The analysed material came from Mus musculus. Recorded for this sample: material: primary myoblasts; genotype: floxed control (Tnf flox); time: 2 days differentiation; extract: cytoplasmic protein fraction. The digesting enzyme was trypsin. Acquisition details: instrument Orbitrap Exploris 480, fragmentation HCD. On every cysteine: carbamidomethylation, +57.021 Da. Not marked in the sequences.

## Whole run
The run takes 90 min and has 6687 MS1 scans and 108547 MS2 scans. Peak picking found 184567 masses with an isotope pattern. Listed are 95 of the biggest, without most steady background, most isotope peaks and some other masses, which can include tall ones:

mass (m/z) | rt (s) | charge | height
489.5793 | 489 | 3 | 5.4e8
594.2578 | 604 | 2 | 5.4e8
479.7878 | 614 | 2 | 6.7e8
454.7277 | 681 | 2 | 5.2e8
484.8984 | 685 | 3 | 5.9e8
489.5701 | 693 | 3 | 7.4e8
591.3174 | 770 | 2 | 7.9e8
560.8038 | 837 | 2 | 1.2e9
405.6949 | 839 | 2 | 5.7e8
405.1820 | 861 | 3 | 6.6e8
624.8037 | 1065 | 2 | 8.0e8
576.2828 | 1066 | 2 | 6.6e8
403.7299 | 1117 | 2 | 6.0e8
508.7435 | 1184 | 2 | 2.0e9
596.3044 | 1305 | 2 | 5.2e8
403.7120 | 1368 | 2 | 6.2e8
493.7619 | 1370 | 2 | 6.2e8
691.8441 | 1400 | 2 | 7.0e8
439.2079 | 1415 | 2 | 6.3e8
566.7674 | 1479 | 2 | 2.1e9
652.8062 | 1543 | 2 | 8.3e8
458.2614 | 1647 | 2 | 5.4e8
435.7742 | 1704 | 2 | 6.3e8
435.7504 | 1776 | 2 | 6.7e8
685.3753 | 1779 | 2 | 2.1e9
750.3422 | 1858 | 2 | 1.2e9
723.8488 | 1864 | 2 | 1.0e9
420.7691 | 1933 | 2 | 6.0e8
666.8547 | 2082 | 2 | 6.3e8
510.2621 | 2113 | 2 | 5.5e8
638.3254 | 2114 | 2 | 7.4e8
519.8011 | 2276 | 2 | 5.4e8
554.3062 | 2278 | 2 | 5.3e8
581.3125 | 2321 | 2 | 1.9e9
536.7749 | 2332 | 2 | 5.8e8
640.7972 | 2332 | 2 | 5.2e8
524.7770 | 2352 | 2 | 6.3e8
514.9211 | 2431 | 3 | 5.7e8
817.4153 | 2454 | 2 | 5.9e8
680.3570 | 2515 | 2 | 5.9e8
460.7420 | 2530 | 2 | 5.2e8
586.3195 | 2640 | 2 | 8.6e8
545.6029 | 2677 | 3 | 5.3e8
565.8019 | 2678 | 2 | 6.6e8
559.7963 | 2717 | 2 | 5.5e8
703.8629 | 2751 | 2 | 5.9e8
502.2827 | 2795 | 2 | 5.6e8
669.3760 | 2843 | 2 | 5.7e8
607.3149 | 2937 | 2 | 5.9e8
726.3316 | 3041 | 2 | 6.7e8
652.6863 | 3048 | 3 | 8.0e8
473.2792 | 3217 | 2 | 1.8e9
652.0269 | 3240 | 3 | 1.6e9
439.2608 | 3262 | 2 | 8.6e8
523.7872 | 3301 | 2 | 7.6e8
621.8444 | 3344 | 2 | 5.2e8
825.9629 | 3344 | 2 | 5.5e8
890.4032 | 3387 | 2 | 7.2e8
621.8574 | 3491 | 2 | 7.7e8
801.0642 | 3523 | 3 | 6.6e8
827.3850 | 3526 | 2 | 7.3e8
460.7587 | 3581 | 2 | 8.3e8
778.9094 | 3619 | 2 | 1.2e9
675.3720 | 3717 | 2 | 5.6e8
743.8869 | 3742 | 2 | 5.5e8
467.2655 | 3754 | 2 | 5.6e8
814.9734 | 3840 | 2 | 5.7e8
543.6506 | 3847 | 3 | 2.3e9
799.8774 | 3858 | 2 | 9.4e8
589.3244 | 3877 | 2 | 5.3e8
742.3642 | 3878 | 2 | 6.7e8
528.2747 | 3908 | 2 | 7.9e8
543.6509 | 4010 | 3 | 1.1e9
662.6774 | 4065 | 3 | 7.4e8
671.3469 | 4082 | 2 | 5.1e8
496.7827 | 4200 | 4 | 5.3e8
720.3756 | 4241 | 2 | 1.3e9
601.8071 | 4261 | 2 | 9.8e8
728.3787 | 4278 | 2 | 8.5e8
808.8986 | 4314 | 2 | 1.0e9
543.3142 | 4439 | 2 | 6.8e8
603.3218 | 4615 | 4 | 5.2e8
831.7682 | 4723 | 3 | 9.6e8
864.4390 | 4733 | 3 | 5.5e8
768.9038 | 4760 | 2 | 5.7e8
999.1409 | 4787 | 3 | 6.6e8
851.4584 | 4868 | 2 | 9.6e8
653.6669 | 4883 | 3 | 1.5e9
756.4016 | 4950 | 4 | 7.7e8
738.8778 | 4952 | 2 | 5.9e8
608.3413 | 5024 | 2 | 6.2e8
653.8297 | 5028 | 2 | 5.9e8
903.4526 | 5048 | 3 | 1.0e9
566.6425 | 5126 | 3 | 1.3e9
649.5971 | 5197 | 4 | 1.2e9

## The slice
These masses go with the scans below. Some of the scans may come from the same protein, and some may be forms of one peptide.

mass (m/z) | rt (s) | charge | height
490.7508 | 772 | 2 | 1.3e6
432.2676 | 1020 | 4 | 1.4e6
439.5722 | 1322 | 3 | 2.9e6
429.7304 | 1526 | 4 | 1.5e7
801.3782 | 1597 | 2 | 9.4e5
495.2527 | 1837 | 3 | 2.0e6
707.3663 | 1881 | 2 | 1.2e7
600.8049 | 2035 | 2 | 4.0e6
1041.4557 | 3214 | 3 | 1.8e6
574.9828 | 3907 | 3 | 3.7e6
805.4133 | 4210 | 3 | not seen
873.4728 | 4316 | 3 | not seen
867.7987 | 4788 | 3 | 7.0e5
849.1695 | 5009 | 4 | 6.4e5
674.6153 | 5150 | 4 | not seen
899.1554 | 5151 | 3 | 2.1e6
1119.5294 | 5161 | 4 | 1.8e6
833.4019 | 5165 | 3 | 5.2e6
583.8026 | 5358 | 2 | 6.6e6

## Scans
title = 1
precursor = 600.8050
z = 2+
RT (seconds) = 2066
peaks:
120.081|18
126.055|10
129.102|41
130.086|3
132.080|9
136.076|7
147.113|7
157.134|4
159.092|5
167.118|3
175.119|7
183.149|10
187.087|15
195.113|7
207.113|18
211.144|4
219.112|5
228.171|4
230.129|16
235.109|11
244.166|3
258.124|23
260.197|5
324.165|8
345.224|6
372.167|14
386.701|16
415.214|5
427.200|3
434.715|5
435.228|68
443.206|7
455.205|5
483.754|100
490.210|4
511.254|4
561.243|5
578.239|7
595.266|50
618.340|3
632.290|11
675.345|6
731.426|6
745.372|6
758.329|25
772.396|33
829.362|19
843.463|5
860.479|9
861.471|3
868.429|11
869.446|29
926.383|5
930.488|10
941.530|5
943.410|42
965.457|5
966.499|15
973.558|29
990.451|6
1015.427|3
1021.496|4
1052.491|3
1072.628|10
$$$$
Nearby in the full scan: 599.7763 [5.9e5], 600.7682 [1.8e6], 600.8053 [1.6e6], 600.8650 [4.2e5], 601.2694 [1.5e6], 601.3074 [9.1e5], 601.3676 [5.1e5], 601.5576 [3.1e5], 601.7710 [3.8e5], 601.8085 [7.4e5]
Peptide call: SFPPPGSADGLR (high, 99%)
Assignments: Imm-F 120.081, y1 175.119, a2 207.113, b2 235.109, y3 345.224, y8 2+ 386.701, y9 2+ 435.228, y10 2+ 483.754, y7 675.345, y8 772.396, y9 869.446, y10 966.499
Looks chimeric with: KVLELQTELK (2+), giving y1 147.113, b2 228.171, y2 260.197, y6 731.426, y7 860.479, b8 941.530, y8 973.558, y9 1072.628

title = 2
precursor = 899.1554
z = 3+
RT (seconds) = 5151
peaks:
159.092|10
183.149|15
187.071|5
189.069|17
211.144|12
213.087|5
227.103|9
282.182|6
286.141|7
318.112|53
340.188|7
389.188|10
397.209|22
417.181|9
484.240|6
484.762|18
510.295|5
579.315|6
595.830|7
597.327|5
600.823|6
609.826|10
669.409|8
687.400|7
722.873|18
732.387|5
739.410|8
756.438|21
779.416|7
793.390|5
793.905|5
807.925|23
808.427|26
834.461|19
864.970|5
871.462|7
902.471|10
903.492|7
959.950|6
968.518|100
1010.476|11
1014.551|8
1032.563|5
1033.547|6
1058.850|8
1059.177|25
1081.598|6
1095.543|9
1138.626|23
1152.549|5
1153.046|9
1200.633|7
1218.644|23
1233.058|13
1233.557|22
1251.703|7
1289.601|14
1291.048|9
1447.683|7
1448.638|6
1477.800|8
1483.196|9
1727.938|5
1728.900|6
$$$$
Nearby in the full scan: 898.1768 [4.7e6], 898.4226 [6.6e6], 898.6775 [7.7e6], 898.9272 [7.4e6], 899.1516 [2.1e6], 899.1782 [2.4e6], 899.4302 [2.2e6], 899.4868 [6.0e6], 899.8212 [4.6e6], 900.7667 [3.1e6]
Peptide call: SLVHLHFPTWPELGLPDSPGNLLR (fairly high, 90%)
Assignments: Imm-W 159.092, int. LP-CO 183.149, int. LP 211.144, int. PD 213.087, int. PE 227.103, b3-H2O 282.182, int. PEL 340.188, int. PELG 397.209, y9 2+ 484.762, int. PELGL 510.295, b10-H2O 2+ 600.823, b10 2+ 609.826, y6 669.409, b6 687.400, b12 2+ 722.873, y14 2+ 739.410, y7 756.438, b13 2+ 779.416, b14 2+ 807.925, b14 2+ 13C 808.427, b7 834.461, y8 871.462, y9 968.518, b9-H2O 1014.551, b9 1032.563, y10 1081.598, y11 1138.626, b10-H2O 1200.633, b10 1218.644, y12 1251.703, y14 1477.800, b15 1727.938

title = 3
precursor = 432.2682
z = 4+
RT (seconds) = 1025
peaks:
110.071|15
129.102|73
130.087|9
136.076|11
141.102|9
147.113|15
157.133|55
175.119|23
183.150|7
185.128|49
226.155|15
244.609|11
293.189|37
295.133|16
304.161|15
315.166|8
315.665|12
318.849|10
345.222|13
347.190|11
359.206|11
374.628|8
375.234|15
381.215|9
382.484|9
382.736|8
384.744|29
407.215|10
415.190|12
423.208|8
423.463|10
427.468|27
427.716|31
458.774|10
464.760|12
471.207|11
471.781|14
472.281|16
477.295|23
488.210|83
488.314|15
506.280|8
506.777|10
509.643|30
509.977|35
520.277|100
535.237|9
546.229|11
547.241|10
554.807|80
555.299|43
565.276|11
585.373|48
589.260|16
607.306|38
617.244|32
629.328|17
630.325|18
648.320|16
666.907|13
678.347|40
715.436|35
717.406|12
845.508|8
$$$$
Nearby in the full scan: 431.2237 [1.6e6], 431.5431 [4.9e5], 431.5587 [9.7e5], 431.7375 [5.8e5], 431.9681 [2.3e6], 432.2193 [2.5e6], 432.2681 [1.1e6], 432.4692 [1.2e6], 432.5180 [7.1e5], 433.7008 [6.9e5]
Peptide call: KAPPPRPTAPKPLLSR (high, 99%)
Assignments: y1 175.119, y5 2+ 293.189, y3 375.234, y14 4+ 382.484, y14 4+ 13C 382.736, b9 2+ 458.774, y13 3+ 477.295, y4 488.314, y14 3+ 509.643, y14 3+ 13C 509.977, y5 585.373, y12 2+ 666.907, y13 2+ 715.436, b8 845.508

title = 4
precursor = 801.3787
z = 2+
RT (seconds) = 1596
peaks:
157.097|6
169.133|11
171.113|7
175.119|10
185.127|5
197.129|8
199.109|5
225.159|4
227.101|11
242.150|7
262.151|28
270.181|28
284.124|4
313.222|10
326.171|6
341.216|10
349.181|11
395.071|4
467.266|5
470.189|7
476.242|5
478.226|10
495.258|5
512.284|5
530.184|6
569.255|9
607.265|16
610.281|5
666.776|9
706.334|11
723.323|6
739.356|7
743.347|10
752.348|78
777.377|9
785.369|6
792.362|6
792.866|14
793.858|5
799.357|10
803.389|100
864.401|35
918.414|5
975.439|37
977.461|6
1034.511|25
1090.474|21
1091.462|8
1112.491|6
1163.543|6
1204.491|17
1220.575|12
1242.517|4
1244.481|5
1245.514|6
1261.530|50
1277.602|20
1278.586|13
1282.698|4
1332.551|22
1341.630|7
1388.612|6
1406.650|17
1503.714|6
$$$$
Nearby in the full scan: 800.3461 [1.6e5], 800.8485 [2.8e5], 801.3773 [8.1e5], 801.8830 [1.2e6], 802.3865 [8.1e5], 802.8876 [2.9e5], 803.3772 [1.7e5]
Peptide call: VGLAGNDGDPVEESSR (high, 99%)
Assignments: b2 157.097, int. GL 171.113, y1 175.119, int. LA 185.127, int. GLA 242.150, y2 262.151, b3 270.181, a4 313.222, b4 341.216, y3 349.181, y4 478.226, b6-NH3 495.258, b6 512.284, y5 607.265, b7-NH3 610.281, y13 2+ 666.776, y6 706.334, y14 2+ 723.323, y7-H2O 785.369, p-H2O 2+ 792.362, p-NH3 2+ 792.866, b9 799.357, y7 803.389, y8 918.414, y9 975.439, b11-H2O 977.461, y10 1090.474, y11 1204.491, y12-NH3 1244.481, y12 1261.530, y13 1332.551
Looks chimeric with: VPEGGEGISATEVDSR (2+), giving b2 197.129, b3 326.171, y4 476.242, b6 569.255, b8 739.356, y7 777.377, y8 864.401, y10 1034.511, y12 1220.575, y13 1277.602

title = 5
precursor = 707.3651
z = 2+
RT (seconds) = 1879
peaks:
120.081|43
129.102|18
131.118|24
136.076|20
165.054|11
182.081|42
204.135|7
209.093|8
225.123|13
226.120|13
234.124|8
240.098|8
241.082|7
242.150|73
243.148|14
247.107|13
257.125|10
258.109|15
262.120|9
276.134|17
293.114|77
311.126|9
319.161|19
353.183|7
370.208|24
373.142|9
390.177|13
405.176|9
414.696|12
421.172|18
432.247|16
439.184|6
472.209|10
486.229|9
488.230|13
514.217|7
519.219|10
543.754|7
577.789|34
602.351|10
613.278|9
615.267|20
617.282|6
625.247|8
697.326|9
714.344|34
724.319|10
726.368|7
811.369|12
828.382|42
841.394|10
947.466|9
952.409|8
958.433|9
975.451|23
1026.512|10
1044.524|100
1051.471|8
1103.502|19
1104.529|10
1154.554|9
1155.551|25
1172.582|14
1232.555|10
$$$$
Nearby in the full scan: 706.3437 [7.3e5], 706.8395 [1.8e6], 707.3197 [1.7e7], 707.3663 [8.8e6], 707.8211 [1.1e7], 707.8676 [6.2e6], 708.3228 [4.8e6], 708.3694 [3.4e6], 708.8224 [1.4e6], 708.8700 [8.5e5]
Peptide call: LQQPDTEAVLN[Deamidated]GK (high, 99%)
Assignments: y1-H2O 129.102, y2 204.135, b2-NH3 225.123, b2 242.150, y3 319.161, b3-NH3 353.183, b3 370.208, y4 432.247, int. PDTEA 514.217, y11-H2O 2+ 577.789, y6 602.351, y9 947.466, y10-H2O 1026.512, y10 1044.524, y11-NH3 1155.551, y11 1172.582

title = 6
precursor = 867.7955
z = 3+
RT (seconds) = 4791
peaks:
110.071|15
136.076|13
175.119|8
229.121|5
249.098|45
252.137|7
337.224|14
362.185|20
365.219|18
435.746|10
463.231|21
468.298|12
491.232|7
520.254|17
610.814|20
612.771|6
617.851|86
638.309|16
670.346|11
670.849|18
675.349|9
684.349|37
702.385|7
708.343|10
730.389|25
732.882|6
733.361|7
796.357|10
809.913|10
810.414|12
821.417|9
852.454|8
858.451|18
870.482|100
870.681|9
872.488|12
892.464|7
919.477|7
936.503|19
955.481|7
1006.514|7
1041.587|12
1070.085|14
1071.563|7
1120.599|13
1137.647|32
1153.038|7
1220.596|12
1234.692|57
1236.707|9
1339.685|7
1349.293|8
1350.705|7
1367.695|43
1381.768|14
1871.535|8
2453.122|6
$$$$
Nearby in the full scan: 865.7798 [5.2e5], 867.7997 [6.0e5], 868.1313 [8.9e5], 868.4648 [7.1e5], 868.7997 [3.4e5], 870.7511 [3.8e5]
Peptide call: [Gln->pyro-Glu]-QHLTGPLPQHQFPPGIPTGFPVPR (high, 99%)
Assignments: Imm-H 110.071, y1 175.119, b2 249.098, int. PPG 252.137, b3 362.185, int. GPLP 365.219, y8 2+ 435.746, b4 463.231, y4 468.298, b5 520.254, b11 2+ 610.814, y12 2+ 617.851, int. PQHQF 638.309, b12-H2O 2+ 675.349, b12 2+ 684.349, b7 730.389, b13 2+ 732.882, b15 2+ 809.913, b8-NH3 810.414, y8 870.482, y17 2+ 936.503, y19 2+ 1041.587, y20 2+ 1070.085, y21 2+ 1120.599, y11 1137.647, y12 1234.692, b12 1367.695, y13 1381.768

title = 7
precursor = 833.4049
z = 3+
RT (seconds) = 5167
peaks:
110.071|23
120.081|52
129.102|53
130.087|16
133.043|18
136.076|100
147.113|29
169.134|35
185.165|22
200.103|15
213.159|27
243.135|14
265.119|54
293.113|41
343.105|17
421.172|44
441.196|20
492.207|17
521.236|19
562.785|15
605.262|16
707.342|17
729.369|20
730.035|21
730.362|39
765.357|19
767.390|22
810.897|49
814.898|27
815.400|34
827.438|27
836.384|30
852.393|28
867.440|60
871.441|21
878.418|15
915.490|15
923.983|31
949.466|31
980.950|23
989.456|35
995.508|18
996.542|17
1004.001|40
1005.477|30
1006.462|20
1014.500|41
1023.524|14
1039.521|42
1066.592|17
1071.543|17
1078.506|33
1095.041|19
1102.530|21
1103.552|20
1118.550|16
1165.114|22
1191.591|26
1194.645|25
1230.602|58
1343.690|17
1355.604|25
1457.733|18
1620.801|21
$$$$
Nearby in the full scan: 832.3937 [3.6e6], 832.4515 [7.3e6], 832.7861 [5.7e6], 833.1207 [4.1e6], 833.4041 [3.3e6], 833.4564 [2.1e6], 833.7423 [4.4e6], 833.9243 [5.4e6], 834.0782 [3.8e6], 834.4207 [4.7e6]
Peptide call: YEQACILYNLGALHSMLGAMDK (high, 99%)
Assignments: Imm-H 110.071, y1-H2O 129.102, y1-NH3 130.087, Imm-C(cam) 133.043, Imm-Y 136.076, y1 147.113, int. QA 200.103, a2 265.119, b2 293.113, b3 421.172, b4 492.207, y5 521.236, y14 2+ 729.369, y7 765.357, y15 2+ 810.897, b14-H2O 2+ 814.898, b14-NH3 2+ 815.400, y8 852.393, y16 2+ 867.440, b7 878.418, y17 2+ 923.983, b17-NH3 2+ 980.950, y9 989.456, y18 2+ 1004.001, y19 2+ 1039.521, y20-NH3 2+ 1095.041, y10 1102.530, y20 2+ 1103.552, y12 1230.602, y13 1343.690, y14 1457.733, y15 1620.801

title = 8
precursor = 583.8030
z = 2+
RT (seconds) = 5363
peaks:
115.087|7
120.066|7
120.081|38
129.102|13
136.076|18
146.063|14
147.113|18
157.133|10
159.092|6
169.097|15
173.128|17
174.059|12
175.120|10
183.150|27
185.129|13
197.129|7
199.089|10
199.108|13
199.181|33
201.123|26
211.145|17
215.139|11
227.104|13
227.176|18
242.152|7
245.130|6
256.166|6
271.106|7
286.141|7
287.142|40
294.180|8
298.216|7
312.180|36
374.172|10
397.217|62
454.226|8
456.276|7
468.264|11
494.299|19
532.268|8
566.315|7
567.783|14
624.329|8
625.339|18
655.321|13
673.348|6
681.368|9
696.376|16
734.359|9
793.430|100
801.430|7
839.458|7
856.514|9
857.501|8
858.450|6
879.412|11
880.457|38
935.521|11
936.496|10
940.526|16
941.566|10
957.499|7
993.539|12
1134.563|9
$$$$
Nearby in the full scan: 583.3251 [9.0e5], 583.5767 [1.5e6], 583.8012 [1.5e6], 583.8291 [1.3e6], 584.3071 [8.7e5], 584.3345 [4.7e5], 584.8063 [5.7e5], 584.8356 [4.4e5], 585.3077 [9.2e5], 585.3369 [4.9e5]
Peptide call: [Acetyl]-MLSPAMSFLK (high, 99%)
Assignments: Imm-F 120.081, y1-H2O 129.102, a1 146.063, y1 147.113, int. PA 169.097, int. LS-CO 173.128, b1 174.059, int. LS 201.123, b2 287.142, b3 374.172, y7 2+ 397.217, y4 494.299, y5 625.339, y6 696.376, y7 793.430, y8 880.457, y9 993.539

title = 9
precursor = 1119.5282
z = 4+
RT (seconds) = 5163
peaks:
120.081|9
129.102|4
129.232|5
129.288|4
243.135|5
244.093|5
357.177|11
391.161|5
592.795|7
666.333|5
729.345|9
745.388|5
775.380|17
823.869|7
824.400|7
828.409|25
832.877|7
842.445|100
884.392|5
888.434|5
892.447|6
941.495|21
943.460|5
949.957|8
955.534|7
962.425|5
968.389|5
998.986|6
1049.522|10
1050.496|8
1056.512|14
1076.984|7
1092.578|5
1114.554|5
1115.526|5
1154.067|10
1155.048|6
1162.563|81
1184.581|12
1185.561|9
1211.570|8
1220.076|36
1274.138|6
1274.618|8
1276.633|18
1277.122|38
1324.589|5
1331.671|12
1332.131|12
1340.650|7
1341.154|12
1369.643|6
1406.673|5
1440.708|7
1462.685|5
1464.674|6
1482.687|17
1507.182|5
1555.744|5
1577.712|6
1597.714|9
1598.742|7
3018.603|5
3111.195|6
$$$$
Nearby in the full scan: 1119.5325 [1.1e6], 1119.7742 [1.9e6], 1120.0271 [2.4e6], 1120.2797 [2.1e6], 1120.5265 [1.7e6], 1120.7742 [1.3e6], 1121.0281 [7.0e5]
Peptide call: IEDKNEVLDQFMDSMQLDPETVDNLDAYNHIPPQLMEK (high, 99%)
Assignments: Imm-F 120.081, y1-H2O 129.102, b2 243.135, int. NE 244.093, int. LDQ 357.177, int. DQF 391.161, b10 2+ 592.795, b11 2+ 666.333, b6 729.345, y6 745.388, y20 3+ 775.380, b14-H2O 2+ 823.869, b7 828.409, b14 2+ 832.877, y7 842.445, b8 941.495, y8 955.534, b16 2+ 962.425, y17 2+ 998.986, y18 2+ 1049.522, b9 1056.512, y9 1092.578, y20-NH3 2+ 1154.067, y20 2+ 1162.563, b10 1184.581, y21-NH3 2+ 1211.570, y21 2+ 1220.076, y22 2+ 1276.633, b11 1331.671, y23-NH3 2+ 1332.131, y23 2+ 1340.650, y23 2+ 13C 1341.154, y12 1440.708, b12 1462.685, y26 2+ 1507.182, y13 1555.744, b13 1577.712

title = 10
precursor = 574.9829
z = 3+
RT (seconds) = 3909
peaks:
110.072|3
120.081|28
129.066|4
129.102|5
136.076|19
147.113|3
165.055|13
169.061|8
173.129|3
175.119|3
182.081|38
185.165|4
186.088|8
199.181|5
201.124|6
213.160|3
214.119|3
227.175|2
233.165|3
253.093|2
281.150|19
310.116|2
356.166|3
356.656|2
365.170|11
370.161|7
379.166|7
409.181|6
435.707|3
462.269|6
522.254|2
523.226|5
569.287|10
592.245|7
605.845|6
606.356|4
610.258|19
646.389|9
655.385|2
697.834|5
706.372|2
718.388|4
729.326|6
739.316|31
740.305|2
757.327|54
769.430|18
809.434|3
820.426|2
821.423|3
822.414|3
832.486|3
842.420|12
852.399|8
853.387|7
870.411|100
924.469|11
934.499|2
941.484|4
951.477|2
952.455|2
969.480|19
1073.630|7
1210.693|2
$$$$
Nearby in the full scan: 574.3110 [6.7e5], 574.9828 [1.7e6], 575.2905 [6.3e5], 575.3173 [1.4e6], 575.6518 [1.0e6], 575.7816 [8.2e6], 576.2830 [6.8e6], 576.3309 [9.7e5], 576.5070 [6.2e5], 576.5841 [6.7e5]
Peptide call: GQPMVHGALSVALSSIR (fairly high, 90%)
Assignments: Imm-H 110.072, b2-NH3 169.061, y1 175.119, b2 186.088, y4 462.269, y12 2+ 605.845, y6 646.389, y13 2+ 655.385, y15 2+ 769.430, y8 832.486, y11 1073.630, y12 1210.693

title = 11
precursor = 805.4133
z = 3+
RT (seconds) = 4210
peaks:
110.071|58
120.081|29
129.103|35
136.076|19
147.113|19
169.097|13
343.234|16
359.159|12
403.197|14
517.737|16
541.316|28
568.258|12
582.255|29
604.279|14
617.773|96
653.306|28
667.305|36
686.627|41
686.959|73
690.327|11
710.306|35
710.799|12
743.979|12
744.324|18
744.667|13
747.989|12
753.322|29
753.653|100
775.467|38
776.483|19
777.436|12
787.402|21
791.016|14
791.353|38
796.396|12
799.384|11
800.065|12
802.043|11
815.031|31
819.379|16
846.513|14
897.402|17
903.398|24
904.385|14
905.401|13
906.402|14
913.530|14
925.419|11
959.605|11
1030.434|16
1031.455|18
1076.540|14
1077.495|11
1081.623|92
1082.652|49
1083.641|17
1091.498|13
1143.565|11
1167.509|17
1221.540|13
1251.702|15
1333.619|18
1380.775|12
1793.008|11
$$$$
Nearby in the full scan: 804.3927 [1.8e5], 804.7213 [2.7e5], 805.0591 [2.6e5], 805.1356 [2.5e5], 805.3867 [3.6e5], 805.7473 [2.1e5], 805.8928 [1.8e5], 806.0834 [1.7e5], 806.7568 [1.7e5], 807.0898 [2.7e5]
Peptide call: KDN[Deamidated]DFIYHEAVPALDTLQPVK (fairly high, 95%)
Assignments: Imm-H 110.071, Imm-F 120.081, y1-H2O 129.103, Imm-Y 136.076, y1 147.113, y3 343.234, b3 359.159, b8 2+ 517.737, y10 2+ 541.316, b9 2+ 582.255, b10 2+ 617.773, b11 2+ 667.305, b14-NH3 2+ 799.384, b7 897.402, y8 913.530, y10 1081.623, y20 2+ 1143.565, b11 1333.619, y13 1380.775

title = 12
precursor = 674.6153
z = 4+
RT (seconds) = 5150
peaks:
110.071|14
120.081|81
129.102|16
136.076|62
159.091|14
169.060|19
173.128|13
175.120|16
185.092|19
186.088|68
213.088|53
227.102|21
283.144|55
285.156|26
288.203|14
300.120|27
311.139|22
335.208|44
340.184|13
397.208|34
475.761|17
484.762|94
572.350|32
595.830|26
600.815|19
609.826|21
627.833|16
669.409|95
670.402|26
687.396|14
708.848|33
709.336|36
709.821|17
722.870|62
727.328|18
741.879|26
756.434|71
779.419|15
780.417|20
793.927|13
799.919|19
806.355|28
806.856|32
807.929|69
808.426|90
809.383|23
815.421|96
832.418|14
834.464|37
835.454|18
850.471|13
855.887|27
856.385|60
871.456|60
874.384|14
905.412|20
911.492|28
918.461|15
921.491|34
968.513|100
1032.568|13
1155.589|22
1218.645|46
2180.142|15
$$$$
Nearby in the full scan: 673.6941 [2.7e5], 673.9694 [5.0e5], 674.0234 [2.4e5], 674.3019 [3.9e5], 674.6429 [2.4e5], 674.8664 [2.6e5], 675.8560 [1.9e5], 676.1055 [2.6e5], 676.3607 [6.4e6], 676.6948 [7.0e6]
Same neutral mass as scan 2, at another charge and at about the same time. Shared peaks include scan 2's b12 2+, b13 2+, b14 2+, y6, y7, y8, y9 and y9 2+.
Peptide call: SLVHLHFPTWPELGLPDSPGNLLR (high, 99%)
Assignments: Imm-H 110.071, Imm-F 120.081, Imm-W 159.091, a2 173.128, y1 175.120, int. SP 185.092, int. PD 213.088, int. PE 227.102, int. GNL 285.156, y2 288.203, int. PDS 300.120, y6 2+ 335.208, int. PELG 397.208, y9-H2O 2+ 475.761, y9 2+ 484.762, y5 572.350, b10-H2O 2+ 600.815, b10 2+ 609.826, y6 669.409, b6 687.396, b12 2+ 722.870, y7 756.434, b13 2+ 779.419, b14 2+ 807.929, b14 2+ 13C 808.426, b7 834.464, y8 871.456, y9 968.513, b9 1032.568, b10 1218.645

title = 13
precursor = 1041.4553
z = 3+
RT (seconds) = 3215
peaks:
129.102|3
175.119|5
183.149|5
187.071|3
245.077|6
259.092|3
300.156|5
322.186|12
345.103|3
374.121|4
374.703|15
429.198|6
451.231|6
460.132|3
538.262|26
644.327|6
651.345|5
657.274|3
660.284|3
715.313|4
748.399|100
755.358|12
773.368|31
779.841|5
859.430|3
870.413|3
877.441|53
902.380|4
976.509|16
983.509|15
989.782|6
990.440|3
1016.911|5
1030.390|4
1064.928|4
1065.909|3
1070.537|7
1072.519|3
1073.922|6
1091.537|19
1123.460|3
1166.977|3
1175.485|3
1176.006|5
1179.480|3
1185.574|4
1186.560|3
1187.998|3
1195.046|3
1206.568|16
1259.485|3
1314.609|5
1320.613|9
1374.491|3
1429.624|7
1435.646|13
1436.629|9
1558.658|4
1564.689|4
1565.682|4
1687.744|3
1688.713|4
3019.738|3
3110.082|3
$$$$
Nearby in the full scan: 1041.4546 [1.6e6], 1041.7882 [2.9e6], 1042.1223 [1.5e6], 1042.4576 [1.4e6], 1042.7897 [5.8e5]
Peptide call: LGEESKEPLSDEDEEDNDDVEPISEFR (high, 99%)
Assignments: y1 175.119, int. GE 187.071, int. DE 245.077, int. EE 259.092, b3 300.156, y2 322.186, int. DND 345.103, int. EDE 374.121, y6 2+ 374.703, b4 429.198, y3 451.231, int. DNDD 460.132, y4 538.262, b6 644.327, y5 651.345, int. PLSDED 657.274, b13 2+ 715.313, y6 748.399, b7-H2O 755.358, b7 773.368, b14 2+ 779.841, y7-H2O 859.430, b8 870.413, y7 877.441, y8 976.509, b9 983.509, b19-H2O 2+ 1064.928, b10 1070.537, b19 2+ 1073.922, y9 1091.537, b20 2+ 1123.460, y20-NH3 2+ 1166.977, y20 2+ 1175.485, b21-NH3 2+ 1179.480, b11 1185.574, b21 2+ 1187.998, y10 1206.568, b12 1314.609, y11 1320.613, b13 1429.624, y12 1435.646, b14 1558.658, y13 1564.689, y13 13C 1565.682, b15 1687.744

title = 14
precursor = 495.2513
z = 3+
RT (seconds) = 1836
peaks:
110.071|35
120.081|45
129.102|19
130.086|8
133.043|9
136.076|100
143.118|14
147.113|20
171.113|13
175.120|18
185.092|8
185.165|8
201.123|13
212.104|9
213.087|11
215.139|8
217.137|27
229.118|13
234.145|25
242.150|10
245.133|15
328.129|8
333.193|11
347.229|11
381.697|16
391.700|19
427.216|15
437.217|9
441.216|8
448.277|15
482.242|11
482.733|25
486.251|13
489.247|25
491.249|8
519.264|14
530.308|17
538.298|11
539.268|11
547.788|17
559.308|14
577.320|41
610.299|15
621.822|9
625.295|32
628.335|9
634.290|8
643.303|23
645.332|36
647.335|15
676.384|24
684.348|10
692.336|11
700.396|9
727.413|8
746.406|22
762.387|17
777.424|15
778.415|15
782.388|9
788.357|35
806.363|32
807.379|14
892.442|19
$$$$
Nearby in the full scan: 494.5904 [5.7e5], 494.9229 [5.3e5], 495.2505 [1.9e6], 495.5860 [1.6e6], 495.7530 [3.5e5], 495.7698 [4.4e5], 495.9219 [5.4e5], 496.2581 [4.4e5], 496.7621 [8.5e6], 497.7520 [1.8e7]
Peptide call: QNFLQAHN[Deamidated]GQGLR (high, 99%)
Assignments: Imm-H 110.071, Imm-F 120.081, y1 175.120, y7 2+ 391.700, y8 2+ 427.216, y9-NH3 2+ 482.733, p-H2O 3+ 489.247, y9 2+ 491.249, y5 530.308, y10-NH3 2+ 539.268, y10 2+ 547.788, y6 645.332, b6-H2O 684.348, y7 782.388

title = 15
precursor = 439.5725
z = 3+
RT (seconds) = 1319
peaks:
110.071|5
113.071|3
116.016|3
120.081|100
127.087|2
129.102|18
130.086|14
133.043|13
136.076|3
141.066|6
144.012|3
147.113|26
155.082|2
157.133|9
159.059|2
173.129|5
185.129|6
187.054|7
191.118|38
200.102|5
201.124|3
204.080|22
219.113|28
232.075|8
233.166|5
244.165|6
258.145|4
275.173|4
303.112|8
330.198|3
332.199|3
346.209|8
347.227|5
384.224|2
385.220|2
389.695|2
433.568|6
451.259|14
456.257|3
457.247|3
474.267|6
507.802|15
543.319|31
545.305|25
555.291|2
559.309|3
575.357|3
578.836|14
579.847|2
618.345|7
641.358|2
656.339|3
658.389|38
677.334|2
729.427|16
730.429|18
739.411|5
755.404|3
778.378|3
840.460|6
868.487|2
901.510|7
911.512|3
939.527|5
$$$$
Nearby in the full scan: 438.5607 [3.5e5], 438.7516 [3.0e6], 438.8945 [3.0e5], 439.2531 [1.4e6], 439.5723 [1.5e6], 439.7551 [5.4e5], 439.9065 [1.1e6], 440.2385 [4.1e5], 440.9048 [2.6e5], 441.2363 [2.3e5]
Peptide call: CAALSVRPDTVK (high, 99%)
Assignments: y1-H2O 129.102, y1-NH3 130.086, a1 133.043, y1 147.113, a2 204.080, b2 232.075, b3 303.112, y3-NH3 330.198, y3 347.227, p-H2O 3+ 433.568, y8 2+ 451.259, y9 2+ 507.802, y10 2+ 543.319, y5 559.309, y11 2+ 578.836, y8 901.510
Looks chimeric with: FALAQAQK (2+), giving b2 219.113, y2 275.173, b3 332.199, y3 346.209, y4 474.267, y5 545.305, y6 658.389, y7 729.427

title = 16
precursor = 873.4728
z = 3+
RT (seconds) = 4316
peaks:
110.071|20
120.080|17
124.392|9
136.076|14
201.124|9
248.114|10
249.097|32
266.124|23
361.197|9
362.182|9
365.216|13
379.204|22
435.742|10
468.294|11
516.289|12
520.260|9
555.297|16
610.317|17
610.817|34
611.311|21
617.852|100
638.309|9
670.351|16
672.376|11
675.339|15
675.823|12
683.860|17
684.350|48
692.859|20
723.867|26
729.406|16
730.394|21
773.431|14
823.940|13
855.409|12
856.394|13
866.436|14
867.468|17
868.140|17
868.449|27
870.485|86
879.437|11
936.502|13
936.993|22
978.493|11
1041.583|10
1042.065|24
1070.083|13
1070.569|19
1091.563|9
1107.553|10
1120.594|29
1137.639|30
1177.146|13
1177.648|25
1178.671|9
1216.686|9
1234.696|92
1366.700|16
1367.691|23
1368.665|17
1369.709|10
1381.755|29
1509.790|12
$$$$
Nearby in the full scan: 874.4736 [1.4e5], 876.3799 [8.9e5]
Against scan 6, this peptide measures about 17.03 Da heavier. The peaks in common include scan 6's y11, y12, y12 2+, y13, y17 2+, y19 2+, y20 2+ and y21 2+. Shifted by that mass, divided by the ion's charge: that scan's b2 to 266.124, b12 2+ to 692.859.
Peptide call: QHLTGPLPQHQFPPGIPTGFPVPR (high, 99%)
Assignments: Imm-H 110.071, Imm-F 120.080, b2-H2O 248.114, b2-NH3 249.097, b2 266.124, b3-H2O 361.197, b3-NH3 362.182, int. GPLP 365.216, b3 379.204, y8 2+ 435.742, y4 468.294, b5-NH3 520.260, b10 2+ 555.297, b11-H2O 2+ 610.317, b11-NH3 2+ 610.817, y12 2+ 617.852, int. PQHQF 638.309, y6 672.376, b12-H2O 2+ 683.860, b12-NH3 2+ 684.350, b12 2+ 692.859, b7-H2O 729.406, b7-NH3 730.394, y7 773.431, y15 2+ 823.940, p-H2O 3+ 867.468, y8 870.485, y17 2+ 936.502, y19 2+ 1041.583, y20 2+ 1070.083, b10-H2O 1091.563, y21 2+ 1120.594, y11 1137.639, y22 2+ 1177.146, y22 2+ 13C 1177.648, y12-H2O 1216.686, y12 1234.696, b12-H2O 1366.700, b12-NH3 1367.691, y13 1381.755

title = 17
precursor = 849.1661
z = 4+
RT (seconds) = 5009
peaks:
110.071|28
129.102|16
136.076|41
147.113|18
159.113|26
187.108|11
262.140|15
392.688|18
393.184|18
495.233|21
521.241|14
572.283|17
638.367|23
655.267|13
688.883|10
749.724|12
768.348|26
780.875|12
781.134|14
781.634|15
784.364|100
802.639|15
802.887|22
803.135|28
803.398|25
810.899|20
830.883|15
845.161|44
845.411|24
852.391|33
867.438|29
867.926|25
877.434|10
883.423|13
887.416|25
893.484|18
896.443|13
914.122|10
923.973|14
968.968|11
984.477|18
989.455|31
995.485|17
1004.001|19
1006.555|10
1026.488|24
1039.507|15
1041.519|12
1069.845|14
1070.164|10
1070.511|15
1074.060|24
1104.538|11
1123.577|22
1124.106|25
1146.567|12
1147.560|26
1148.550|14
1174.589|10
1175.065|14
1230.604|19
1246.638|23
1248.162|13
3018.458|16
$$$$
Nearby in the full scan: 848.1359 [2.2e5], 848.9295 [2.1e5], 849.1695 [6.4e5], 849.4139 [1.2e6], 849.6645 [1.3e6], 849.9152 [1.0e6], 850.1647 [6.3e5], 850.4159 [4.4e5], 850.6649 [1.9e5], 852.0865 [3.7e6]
Relative to scan 7, the neutral mass is about 895.44 Da heavier. Shared peaks include scan 7's y8, y9, y12, y15 2+, y16 2+, y17 2+, y18 2+ and y19 2+.
Peptide call: SVSHEDIKYEQACILYNLGALHSMLGAMDK (high, 99%)
Assignments: Imm-H 110.071, y1-H2O 129.102, Imm-Y 136.076, y1 147.113, a2 159.113, b2 187.108, y2 262.140, y3 393.184, y9 2+ 495.233, y5 521.241, b6 655.267, b7 768.348, y27 4+ 780.875, y28 4+ 802.639, y28 4+ 13C 802.887, y28 4+ 13C2 803.135, y15 2+ 810.899, b14 2+ 830.883, y8 852.391, y16 2+ 867.438, b15 2+ 887.416, b8 896.443, y17 2+ 923.973, b16 2+ 968.968, y9 989.455, y18-NH3 2+ 995.485, y18 2+ 1004.001, y19 2+ 1039.507, b9-H2O 1041.519, y28 3+ 1069.845, b20 2+ 1146.567, y12 1230.604

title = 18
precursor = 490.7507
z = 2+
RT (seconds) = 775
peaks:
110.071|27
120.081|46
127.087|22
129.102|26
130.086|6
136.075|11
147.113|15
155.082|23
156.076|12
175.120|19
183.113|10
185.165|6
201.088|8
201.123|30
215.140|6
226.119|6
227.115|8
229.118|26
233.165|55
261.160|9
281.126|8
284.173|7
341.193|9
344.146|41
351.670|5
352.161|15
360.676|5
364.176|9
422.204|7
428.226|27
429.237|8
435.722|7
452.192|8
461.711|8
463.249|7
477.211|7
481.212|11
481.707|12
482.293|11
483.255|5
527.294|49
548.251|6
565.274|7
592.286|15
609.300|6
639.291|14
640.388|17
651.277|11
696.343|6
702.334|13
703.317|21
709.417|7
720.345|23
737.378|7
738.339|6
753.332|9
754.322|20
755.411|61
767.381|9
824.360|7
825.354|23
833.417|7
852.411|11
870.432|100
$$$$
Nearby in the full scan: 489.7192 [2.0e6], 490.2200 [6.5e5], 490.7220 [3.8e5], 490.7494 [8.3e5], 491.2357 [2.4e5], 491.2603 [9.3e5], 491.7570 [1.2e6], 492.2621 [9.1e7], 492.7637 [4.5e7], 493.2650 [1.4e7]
Peptide call: FIQEVHAH (high, 99%)
Assignments: Imm-H 110.071, Imm-F 120.081, y1 156.076, y2 227.115, a2 233.165, b2 261.160, y6-H2O 2+ 351.670, y6-NH3 2+ 352.161, y6 2+ 360.676, y3 364.176, y4 463.249, y5 592.286, y6-H2O 702.334, y6-NH3 703.317, y6 720.345

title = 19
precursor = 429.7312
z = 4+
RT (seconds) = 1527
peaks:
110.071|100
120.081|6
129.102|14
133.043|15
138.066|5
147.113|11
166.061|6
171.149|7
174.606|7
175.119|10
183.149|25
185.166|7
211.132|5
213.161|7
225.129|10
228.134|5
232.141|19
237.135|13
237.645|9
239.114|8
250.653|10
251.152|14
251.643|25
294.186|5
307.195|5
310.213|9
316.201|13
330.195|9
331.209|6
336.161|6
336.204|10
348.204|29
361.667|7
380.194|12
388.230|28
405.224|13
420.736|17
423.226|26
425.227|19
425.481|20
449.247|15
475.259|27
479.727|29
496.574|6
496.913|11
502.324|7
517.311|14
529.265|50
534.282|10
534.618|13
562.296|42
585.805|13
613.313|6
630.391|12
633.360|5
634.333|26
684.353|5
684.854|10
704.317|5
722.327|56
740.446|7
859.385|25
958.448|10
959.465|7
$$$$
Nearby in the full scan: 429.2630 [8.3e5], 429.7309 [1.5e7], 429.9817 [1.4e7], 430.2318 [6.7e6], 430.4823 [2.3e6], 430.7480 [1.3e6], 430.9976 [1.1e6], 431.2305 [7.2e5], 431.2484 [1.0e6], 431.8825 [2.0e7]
Peptide call: PLHTPIVVHCSSGVGR (high, 99%)
Assignments: Imm-H 110.071, Imm-C(cam) 133.043, b3 2+ 174.606, y1 175.119, a2 183.149, int. IV-CO 185.166, int. IV 213.161, b4 2+ 225.129, y2 232.141, int. VH 237.135, int. HT 239.114, int. LH 251.152, int. PIV 310.213, b6 2+ 330.195, y3 331.209, int. VVH 336.204, b3 348.204, y7 2+ 361.667, y4 388.230, y12 3+ 423.226, p-H2O 4+ 425.227, p-H2O 4+ 13C 425.481, b4 449.247, y5 475.259, y9 2+ 479.727, y10 2+ 529.265, y6 562.296, y11 2+ 585.805, y12 2+ 634.333, b13-H2O 2+ 684.353, y13 2+ 684.854, y7-H2O 704.317, y7 722.327, b7-H2O 740.446, y8 859.385, y9 958.448

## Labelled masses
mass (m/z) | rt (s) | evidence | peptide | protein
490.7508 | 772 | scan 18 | FIQEVHAH | Ptpn23
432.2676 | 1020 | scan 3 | KAPPPRPTAPKPLLSR | Ptpn23
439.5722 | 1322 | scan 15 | CAALSVRPDTVK | Ptpn23
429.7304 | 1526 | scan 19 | PLHTPIVVHCSSGVGR | Ptpn23
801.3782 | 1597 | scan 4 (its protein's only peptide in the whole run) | VGLAGNDGDPVEESSR | Cgrrf1 (rests on one peptide)
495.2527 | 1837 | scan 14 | QNFLQAHN[Deamidated]GQGLR | Ptpn23
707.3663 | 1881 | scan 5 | LQQPDTEAVLN[Deamidated]GK | Clns1a
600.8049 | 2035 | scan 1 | SFPPPGSADGLR | Clns1a
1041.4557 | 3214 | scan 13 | LGEESKEPLSDEDEEDNDDVEPISEFR | Clns1a
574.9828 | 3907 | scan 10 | GQPMVHGALSVALSSIR | Ptpn23
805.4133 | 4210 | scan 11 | KDN[Deamidated]DFIYHEAVPALDTLQPVK | Ptpn23
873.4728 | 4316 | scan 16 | QHLTGPLPQHQFPPGIPTGFPVPR | Ptpn23
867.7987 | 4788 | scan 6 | [Gln->pyro-Glu]-QHLTGPLPQHQFPPGIPTGFPVPR | Ptpn23
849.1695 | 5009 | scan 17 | SVSHEDIKYEQACILYNLGALHSMLGAMDK | Ptpn23
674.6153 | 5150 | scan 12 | SLVHLHFPTWPELGLPDSPGNLLR | Ptpn23
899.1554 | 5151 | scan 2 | SLVHLHFPTWPELGLPDSPGNLLR | Ptpn23
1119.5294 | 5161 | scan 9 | IEDKNEVLDQFMDSMQLDPETVDNLDAYNHIPPQLMEK | Ptpn23
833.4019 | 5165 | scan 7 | YEQACILYNLGALHSMLGAMDK | Ptpn23
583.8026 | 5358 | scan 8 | [Acetyl]-MLSPAMSFLK | Clns1a

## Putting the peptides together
- Scans 1, 5, 8 and 13: 4 peptides of Methylosome subunit pICln (Clns1a, Q923F1). These scans cover residues 1-35 and 91-117 of its 241 residues.
- Scans 2, 3, 6, 7, 9, 10, 11, 12, 14, 15, 16, 17, 18 and 19: 12 peptides of Tyrosine-protein phosphatase non-receptor type 23 (Ptpn23, Q6PB44). These scans cover residues 104-133, 314-334, 387-436, 717-732, 951-974, 1364-1380, 1402-1433, 1439-1454 and 1659-1671 of its 1692 residues.